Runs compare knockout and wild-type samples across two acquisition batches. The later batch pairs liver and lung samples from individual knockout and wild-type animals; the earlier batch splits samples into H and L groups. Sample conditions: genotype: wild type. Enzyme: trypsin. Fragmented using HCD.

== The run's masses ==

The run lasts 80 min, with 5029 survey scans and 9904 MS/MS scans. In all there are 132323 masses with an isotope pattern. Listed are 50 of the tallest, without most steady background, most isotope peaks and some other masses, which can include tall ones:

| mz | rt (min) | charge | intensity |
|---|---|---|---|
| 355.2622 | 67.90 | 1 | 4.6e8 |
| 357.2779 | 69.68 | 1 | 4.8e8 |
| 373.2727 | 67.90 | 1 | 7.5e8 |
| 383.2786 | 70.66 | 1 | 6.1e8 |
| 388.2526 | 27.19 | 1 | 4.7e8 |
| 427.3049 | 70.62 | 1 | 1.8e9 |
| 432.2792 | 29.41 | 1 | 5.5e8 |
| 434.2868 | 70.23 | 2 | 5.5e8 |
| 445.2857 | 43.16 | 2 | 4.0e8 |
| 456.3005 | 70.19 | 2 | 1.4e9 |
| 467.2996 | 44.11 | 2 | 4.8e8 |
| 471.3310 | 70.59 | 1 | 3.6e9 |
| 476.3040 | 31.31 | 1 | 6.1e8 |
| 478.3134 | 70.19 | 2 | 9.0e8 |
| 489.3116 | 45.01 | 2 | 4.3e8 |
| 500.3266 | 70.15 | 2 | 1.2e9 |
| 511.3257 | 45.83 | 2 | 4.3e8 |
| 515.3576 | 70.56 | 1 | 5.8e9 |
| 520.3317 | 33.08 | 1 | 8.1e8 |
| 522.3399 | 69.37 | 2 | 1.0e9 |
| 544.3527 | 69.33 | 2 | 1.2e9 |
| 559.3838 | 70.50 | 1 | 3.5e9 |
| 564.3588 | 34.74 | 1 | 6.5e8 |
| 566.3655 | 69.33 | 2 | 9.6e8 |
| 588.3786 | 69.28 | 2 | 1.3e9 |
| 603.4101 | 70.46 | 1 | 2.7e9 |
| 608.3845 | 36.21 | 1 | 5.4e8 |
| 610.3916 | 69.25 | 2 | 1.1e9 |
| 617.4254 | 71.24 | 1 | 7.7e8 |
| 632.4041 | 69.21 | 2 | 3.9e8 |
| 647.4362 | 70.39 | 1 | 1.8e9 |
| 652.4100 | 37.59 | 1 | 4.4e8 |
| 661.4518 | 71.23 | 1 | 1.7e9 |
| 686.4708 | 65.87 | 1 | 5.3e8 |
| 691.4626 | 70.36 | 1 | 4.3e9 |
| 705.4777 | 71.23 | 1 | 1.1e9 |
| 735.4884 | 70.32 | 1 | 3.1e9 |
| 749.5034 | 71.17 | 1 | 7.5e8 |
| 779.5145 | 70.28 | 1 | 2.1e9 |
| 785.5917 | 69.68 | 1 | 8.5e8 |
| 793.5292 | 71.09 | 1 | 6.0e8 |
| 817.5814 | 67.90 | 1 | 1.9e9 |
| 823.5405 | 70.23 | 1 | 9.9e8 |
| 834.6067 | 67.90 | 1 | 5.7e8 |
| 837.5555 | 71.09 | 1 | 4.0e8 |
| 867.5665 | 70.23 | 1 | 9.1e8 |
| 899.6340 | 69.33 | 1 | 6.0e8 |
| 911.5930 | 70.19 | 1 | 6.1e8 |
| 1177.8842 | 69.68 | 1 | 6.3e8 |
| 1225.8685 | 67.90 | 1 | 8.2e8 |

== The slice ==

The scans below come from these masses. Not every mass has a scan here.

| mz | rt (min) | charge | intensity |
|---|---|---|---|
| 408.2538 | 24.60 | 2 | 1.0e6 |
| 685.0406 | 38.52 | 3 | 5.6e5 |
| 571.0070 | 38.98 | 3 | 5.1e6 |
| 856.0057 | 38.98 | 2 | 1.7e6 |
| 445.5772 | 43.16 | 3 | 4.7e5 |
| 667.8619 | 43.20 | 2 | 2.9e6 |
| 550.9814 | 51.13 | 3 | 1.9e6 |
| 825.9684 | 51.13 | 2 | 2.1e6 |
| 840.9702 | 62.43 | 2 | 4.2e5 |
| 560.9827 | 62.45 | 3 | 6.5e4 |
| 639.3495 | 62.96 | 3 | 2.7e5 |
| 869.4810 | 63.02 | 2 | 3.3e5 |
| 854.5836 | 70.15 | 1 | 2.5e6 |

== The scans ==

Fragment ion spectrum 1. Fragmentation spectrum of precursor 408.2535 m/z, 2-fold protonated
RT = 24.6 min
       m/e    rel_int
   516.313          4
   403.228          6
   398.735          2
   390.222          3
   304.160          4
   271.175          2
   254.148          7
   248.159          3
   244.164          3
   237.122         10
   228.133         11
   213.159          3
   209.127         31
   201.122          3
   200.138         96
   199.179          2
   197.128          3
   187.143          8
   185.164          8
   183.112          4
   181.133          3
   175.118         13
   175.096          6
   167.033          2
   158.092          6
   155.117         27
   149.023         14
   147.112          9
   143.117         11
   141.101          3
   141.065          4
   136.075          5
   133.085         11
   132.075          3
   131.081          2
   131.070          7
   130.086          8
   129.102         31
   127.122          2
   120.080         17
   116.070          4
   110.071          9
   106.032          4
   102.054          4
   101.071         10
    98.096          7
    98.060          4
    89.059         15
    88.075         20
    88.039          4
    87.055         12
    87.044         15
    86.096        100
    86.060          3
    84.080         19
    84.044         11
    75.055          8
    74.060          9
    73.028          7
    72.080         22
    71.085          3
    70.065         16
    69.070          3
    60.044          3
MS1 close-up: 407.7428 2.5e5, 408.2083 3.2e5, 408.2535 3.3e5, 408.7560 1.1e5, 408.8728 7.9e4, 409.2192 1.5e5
Marked peaks: none
ID: unidentified

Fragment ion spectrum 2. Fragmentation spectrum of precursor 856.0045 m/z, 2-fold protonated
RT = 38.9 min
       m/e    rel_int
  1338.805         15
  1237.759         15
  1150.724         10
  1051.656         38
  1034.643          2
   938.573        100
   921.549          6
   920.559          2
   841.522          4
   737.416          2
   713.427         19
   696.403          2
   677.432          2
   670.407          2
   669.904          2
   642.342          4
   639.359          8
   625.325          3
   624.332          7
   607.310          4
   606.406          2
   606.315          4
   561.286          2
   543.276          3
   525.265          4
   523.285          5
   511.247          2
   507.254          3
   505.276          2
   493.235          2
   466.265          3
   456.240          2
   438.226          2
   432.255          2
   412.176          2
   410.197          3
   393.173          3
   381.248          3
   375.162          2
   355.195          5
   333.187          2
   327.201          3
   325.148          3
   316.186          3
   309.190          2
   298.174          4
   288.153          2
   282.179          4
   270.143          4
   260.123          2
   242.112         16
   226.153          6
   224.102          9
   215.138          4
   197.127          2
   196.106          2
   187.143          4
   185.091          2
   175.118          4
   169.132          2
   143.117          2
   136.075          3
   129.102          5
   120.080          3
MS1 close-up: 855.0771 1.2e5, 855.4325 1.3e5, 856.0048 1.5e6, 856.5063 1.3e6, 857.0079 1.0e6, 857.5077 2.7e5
Marked peaks:
- y1, 175.12
- int(TI-28), 187.14
- int(TI-18), 197.13
- int(TI), 215.14
- int(PK), 226.15
- b3-18, 242.11
- b3, 260.12
- int(TSV-18), 270.14
- int(PAL), 282.18
- int(TSV), 288.15
- int(TTI-18), 298.17
- int(TTI), 316.19
- y3, 333.19
- b4-18, 355.20
- int(PALV), 381.25
- y4, 432.26
- b5-18, 456.24
- b6-18, 543.28
- b6, 561.29
- b7-18, 642.34
- y13(2+), 669.90
- y13(2+) 13C, 670.41
- y7-17, 696.40
- y7, 713.43
- y8, 841.52
- y9-18, 920.56
- y9-17, 921.55
- y9, 938.57
- y10, 1051.66
- y11, 1150.72
- y12, 1237.76
- y13, 1338.81
ID: GTTITSVLPKPALVASR 90%

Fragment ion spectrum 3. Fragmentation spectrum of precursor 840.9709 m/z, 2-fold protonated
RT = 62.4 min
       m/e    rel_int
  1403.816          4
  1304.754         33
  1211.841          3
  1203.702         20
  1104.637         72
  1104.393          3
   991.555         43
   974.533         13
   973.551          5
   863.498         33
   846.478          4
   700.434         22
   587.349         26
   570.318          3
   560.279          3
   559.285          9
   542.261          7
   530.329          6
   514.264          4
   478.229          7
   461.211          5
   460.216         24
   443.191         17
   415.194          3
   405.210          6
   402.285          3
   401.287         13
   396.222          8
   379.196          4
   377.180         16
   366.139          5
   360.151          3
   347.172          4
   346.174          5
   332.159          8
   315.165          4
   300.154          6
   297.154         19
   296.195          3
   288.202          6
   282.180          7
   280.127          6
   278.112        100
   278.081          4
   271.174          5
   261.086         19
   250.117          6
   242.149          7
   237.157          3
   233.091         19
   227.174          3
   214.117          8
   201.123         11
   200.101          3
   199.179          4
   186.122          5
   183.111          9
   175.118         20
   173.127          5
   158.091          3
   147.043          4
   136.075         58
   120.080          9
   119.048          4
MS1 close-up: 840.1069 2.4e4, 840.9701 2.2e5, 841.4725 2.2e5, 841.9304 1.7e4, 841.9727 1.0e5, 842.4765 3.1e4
Marked peaks:
- immonium Y, 136.08
- y1-17, 158.09
- int(VT-28), 173.13
- y1, 175.12
- int(VT-18), 183.11
- int(NV-28), 186.12
- int(LL-28), 199.18
- int(VT), 201.12
- int(NV), 214.12
- int(LL), 227.17
- int(IQ), 242.15
- a2, 250.12
- b2-17, 261.09
- y2-17, 271.17
- b2, 278.11
- y2, 288.20
- int(NVT-18), 297.15
- int(IGE), 300.15
- int(NVT), 315.17
- b3-17, 360.15
- b3, 377.18
- y3, 401.29
- int(IQY), 405.21
- b4-18, 460.22
- b4, 478.23
- y4, 530.33
- b5-18, 559.29
- y5-17, 570.32
- y5, 587.35
- y6, 700.43
- y7-17, 846.48
- y7, 863.50
- y8-18, 973.55
- y8-17, 974.53
- y8, 991.56
- y9, 1104.64
- y10, 1203.70
- y11, 1304.75
- y12, 1403.82
ID: YNVTVIQYIGELLR 99%

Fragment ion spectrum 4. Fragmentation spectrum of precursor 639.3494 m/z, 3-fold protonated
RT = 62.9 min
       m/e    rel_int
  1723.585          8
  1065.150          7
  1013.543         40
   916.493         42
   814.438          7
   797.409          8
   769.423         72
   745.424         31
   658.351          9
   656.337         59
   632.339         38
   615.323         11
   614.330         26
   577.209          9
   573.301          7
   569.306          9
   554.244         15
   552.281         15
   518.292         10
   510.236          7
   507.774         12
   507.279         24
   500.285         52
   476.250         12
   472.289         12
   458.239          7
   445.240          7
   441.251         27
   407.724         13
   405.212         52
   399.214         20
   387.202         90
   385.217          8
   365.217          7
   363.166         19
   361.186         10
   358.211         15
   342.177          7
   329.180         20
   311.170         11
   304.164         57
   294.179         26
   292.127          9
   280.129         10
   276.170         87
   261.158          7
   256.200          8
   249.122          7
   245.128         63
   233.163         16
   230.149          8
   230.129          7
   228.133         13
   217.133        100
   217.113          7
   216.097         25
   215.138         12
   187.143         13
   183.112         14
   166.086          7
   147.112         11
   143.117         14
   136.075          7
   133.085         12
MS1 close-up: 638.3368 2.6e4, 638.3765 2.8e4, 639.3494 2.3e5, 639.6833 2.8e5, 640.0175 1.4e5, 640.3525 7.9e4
Marked peaks:
- y1, 147.11
- int(TL-28), 187.14
- int(TL), 215.14
- int(SQ), 216.10
- int(PF-28), 217.13
- int(LN), 228.13
- int(FI-28), 233.16
- int(PF), 245.13
- int(FT), 249.12
- int(FI), 261.16
- a2, 276.17
- y2, 294.18
- b2, 304.16
- int(TLN-18), 311.17
- int(TLN), 329.18
- int(PFI), 358.21
- int(SQF), 363.17
- y6(2+), 385.22
- b3-18, 387.20
- b3, 405.21
- y3, 441.25
- int(PFIS), 445.24
- int(FTLN), 476.25
- b4-18, 500.29
- y8(2+), 507.28
- int(SQFF), 510.24
- b4, 518.29
- y4-17, 552.28
- y4, 569.31
- int(PFISQ), 573.30
- b5-18, 614.33
- b5, 632.34
- y5, 656.34
- b6, 745.42
- y6, 769.42
- b7-18, 814.44
- y7, 916.49
- y8, 1013.54
ID: (+57.02)-VFTLNLSAPFISQFFK 75%

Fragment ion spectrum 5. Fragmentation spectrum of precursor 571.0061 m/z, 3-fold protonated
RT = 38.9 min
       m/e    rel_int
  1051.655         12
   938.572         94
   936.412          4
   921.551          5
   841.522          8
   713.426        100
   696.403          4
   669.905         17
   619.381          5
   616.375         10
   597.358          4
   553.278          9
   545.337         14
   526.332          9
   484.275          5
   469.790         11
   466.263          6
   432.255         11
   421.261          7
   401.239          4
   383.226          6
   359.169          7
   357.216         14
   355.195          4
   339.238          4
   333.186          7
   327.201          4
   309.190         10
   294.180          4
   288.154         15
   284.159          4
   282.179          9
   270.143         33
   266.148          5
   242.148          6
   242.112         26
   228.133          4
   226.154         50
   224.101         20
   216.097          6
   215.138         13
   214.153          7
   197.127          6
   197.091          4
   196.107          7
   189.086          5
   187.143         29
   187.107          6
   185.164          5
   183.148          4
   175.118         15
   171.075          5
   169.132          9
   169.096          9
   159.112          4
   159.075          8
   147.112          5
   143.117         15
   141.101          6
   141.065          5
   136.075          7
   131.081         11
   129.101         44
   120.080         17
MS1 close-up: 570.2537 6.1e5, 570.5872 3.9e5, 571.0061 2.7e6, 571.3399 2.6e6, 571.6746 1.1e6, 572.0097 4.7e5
Same neutral mass as scan 2, in a different charge state and at about the same time. Recurring here: scan 2's y1, y3, y4, y7, y8, y9, y10 and y13(2+).
Marked peaks:
- a2, 131.08
- b2-18, 141.07
- int(PA-28), 141.10
- b2, 159.08
- int(SV-28), 159.11
- int(PA), 169.10
- int(TS-18), 171.08
- y1, 175.12
- int(SV), 187.11
- int(TI-28), 187.14
- int(TS), 189.09
- int(TI-18), 197.13
- int(TI), 215.14
- int(PK), 226.15
- b3-18, 242.11
- int(TSV-18), 270.14
- int(PAL), 282.18
- int(TSV), 288.15
- y3, 333.19
- int(LPK), 339.24
- b4-18, 355.20
- y7(2+), 357.22
- int(ITSV), 401.24
- y8(2+), 421.26
- y4, 432.26
- y9(2+), 469.79
- y10(2+), 526.33
- y5, 545.34
- y6, 616.38
- y12(2+), 619.38
- y13(2+), 669.91
- y7-17, 696.40
- y7, 713.43
- y8, 841.52
- y9-17, 921.55
- y9, 938.57
- y10, 1051.66
ID: GTTITSVLPKPALVASR 99%

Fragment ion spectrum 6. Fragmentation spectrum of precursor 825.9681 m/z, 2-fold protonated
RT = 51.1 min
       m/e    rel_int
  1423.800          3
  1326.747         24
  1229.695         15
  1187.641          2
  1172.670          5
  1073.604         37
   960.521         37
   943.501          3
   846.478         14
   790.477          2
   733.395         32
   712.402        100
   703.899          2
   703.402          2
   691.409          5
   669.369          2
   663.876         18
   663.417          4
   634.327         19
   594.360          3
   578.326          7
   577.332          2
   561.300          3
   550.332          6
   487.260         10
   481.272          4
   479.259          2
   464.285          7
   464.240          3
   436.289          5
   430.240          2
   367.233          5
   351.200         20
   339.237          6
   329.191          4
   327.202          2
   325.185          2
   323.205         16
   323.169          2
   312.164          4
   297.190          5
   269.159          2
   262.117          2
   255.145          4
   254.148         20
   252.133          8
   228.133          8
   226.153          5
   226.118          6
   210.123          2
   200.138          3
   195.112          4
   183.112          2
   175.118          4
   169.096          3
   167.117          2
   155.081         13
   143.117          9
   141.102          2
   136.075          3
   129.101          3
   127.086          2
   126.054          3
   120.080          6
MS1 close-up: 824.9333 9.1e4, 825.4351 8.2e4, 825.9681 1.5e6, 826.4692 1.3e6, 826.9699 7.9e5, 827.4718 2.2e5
Marked peaks:
- immonium F, 120.08
- int(PG-28), 127.09
- int(PG), 155.08
- int(PP-28), 167.12
- y1, 175.12
- int(PP), 195.11
- a3, 200.14
- b3-18, 210.12
- b3, 228.13
- int(PPG), 252.13
- int(GVP), 254.15
- y2-17, 255.15
- a4, 297.19
- y3-17, 312.16
- b4, 325.19
- int(VIN), 327.20
- y3, 329.19
- int(GVPP), 351.20
- int(PGVI), 367.23
- y4, 430.24
- int(PPGVI), 464.29
- b6, 479.26
- int(PGVIN), 481.27
- y5, 487.26
- a7, 550.33
- b7, 578.33
- int(PGVINI), 594.36
- y6, 634.33
- a8, 663.42
- y13(2+), 663.88
- b8, 691.41
- y14-18(2+), 703.40
- y14-18(2+) 13C, 703.90
- y14(2+), 712.40
- y7, 733.40
- y8, 846.48
- y9-17, 943.50
- y9, 960.52
- y10, 1073.60
- y11, 1172.67
- y12, 1229.70
- y13, 1326.75
- y14, 1423.80
ID: AGVPPGVINIVFGTGPR 99%

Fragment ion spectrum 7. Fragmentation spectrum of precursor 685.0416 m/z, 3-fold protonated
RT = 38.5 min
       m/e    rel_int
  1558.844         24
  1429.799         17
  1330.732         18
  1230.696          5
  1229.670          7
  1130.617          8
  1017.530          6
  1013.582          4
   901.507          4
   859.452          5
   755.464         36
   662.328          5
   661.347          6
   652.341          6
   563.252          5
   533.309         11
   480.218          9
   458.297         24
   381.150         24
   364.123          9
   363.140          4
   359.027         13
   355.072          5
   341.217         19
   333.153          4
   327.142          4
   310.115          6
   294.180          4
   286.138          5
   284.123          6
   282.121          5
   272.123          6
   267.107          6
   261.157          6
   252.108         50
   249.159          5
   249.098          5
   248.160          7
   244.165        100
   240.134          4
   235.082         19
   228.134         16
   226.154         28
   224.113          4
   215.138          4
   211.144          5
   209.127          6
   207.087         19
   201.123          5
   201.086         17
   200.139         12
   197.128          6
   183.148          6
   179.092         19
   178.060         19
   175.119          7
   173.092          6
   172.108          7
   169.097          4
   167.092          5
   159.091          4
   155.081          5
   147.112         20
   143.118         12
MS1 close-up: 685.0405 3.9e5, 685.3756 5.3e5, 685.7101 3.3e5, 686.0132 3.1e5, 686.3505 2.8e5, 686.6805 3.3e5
Marked peaks:
- y1, 147.11
- a2, 224.11
- y2-18, 226.15
- y2, 244.17
- b2, 252.11
- int(PST), 286.14
- b3-18, 363.14
- b3, 381.15
- b4, 480.22
- b5-18, 563.25
- b12-18(2+), 652.34
- b12(2+), 661.35
- b6-18, 662.33
- y16(2+), 901.51
ID: (+57.02)-GHEVTVLRPSTSIFLDPK 25%; GH(+57.02)EVTVLRPSTSIFLDPK 15%
These differ only in where the modification sits.

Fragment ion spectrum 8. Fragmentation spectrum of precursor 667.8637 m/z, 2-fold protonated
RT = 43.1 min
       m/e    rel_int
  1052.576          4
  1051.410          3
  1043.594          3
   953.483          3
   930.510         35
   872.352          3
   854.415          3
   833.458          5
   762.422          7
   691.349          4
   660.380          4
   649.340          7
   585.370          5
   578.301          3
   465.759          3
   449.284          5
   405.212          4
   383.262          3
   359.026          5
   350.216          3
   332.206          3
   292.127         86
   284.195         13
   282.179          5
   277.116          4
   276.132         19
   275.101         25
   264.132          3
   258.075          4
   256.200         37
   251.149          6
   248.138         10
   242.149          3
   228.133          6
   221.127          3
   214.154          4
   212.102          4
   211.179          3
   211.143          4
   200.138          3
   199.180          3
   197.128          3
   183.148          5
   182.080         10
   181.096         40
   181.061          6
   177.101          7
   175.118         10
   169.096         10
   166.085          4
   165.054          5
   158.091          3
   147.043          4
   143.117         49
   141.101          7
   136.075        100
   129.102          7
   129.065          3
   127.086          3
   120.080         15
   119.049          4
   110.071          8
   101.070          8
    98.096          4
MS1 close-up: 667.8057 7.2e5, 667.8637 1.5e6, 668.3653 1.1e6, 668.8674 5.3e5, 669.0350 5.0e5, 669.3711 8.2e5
Marked peaks:
- immonium Q, 101.07
- immonium F, 120.08
- int(AG), 129.07
- immonium Y, 136.08
- int(PA-28), 141.10
- y1-17, 158.09
- int(PA), 169.10
- y1, 175.12
- int(IP-28), 183.15
- int(IP), 211.14
- int(QI-28), 214.15
- int(QI), 242.15
- a2, 264.13
- b2-17, 275.10
- int(AGF), 276.13
- int(IPA), 282.18
- b2, 292.13
- b3, 405.21
- y9(2+), 465.76
- y5, 578.30
- y6, 649.34
- y7, 762.42
- y8, 833.46
- y9, 930.51
- y10, 1043.59
ID: YQIPALAQAGFR 99%

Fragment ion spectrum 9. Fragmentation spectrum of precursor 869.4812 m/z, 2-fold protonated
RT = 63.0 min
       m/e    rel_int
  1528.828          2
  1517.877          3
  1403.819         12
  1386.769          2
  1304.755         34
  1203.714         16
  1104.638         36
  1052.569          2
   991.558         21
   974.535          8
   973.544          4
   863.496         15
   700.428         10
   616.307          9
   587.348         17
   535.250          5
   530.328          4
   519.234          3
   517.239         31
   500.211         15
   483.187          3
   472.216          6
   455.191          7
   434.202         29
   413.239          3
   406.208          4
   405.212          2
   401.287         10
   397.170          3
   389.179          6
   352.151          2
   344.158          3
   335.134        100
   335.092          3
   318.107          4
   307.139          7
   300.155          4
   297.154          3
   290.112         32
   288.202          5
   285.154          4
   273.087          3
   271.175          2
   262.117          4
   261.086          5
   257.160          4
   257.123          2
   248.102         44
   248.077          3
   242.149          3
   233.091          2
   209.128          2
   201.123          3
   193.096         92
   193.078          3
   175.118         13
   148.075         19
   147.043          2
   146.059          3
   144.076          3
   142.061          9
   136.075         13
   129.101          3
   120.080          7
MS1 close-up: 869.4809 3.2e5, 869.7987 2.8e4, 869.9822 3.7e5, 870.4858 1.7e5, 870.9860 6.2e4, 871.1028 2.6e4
Compared with scan 3, the neutral mass is about 57.02 Da heavier. Recurring here: scan 3's y5, y6, y7, y8, y9, y10, y11 and y12. Shifted by that mass: that scan's b2 to 335.13, b3 to 434.20, b4 to 535.25.
Marked peaks:
- immonium Y, 136.08
- y1, 175.12
- a1, 193.10
- int(VT), 201.12
- int(IQ), 242.15
- y2-17, 271.18
- y2, 288.20
- int(IGE), 300.16
- a2, 307.14
- b2-17, 318.11
- b2, 335.13
- y3, 401.29
- int(IQY), 405.21
- a3, 406.21
- int(IGEL), 413.24
- b3, 434.20
- b4-18, 517.24
- y4, 530.33
- b4, 535.25
- y5, 587.35
- b5-18, 616.31
- y6, 700.43
- y7, 863.50
- y8-18, 973.54
- y8-17, 974.54
- y8, 991.56
- y9, 1104.64
- y10, 1203.71
- y11, 1304.76
- y12, 1403.82
- y13, 1517.88
ID: (+57.02)-YNVTVIQYIGELLR 85%

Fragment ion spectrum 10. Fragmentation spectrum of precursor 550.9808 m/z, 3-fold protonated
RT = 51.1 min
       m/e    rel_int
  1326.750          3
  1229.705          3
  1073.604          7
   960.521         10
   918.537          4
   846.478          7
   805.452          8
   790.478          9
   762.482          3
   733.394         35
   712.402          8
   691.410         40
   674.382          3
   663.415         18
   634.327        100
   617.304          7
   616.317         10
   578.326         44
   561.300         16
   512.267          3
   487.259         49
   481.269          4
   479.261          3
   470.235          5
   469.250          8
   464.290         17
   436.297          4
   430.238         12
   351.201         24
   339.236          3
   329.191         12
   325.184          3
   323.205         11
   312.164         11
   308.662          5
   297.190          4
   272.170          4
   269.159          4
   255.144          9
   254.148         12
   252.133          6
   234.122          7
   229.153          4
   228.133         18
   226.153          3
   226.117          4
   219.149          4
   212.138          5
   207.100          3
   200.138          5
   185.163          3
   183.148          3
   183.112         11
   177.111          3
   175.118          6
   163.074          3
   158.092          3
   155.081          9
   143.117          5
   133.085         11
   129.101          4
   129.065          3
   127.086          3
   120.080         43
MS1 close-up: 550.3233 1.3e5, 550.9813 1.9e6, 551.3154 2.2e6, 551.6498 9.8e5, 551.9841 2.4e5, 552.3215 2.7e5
Same neutral mass as scan 6, in a different charge state and at about the same time. Shared peaks include that scan's y5, y6, y7, y8, y9, y10, y13 and y14(2+).
Marked peaks:
- immonium F, 120.08
- int(PG-28), 127.09
- b2, 129.07
- int(PG), 155.08
- y1-17, 158.09
- y1, 175.12
- a3, 200.14
- b3, 228.13
- int(PPG), 252.13
- int(GVP), 254.15
- y2-17, 255.14
- y2, 272.17
- a4, 297.19
- y6-18(2+), 308.66
- y3-17, 312.16
- b4, 325.18
- y3, 329.19
- int(GVPP), 351.20
- y4, 430.24
- y5-18, 469.25
- y5-17, 470.24
- b6, 479.26
- y5, 487.26
- b7, 578.33
- y6-18, 616.32
- y6-17, 617.30
- y6, 634.33
- a8, 663.42
- b8, 691.41
- y14(2+), 712.40
- y7, 733.39
- b9, 805.45
- y8, 846.48
- b10, 918.54
- y9, 960.52
- y10, 1073.60
- y13, 1326.75
ID: AGVPPGVINIVFGTGPR 99%

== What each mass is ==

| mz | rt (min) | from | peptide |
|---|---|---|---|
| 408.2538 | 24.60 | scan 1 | not assigned |
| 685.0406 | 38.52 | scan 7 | (+57.02)-GHEVTVLRPSTSIFLDPK (only a guess) |
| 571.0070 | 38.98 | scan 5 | GTTITSVLPKPALVASR |
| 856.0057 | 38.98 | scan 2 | GTTITSVLPKPALVASR |
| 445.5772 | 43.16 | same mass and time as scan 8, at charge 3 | YQIPALAQAGFR |
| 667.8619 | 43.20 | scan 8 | YQIPALAQAGFR |
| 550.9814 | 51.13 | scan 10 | AGVPPGVINIVFGTGPR |
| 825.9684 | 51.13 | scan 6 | AGVPPGVINIVFGTGPR |
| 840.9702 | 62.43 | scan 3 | YNVTVIQYIGELLR |
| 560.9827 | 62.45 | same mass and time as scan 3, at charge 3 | YNVTVIQYIGELLR |
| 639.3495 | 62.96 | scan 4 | (+57.02)-VFTLNLSAPFISQFFK (uncertain) |
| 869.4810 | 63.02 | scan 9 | (+57.02)-YNVTVIQYIGELLR |
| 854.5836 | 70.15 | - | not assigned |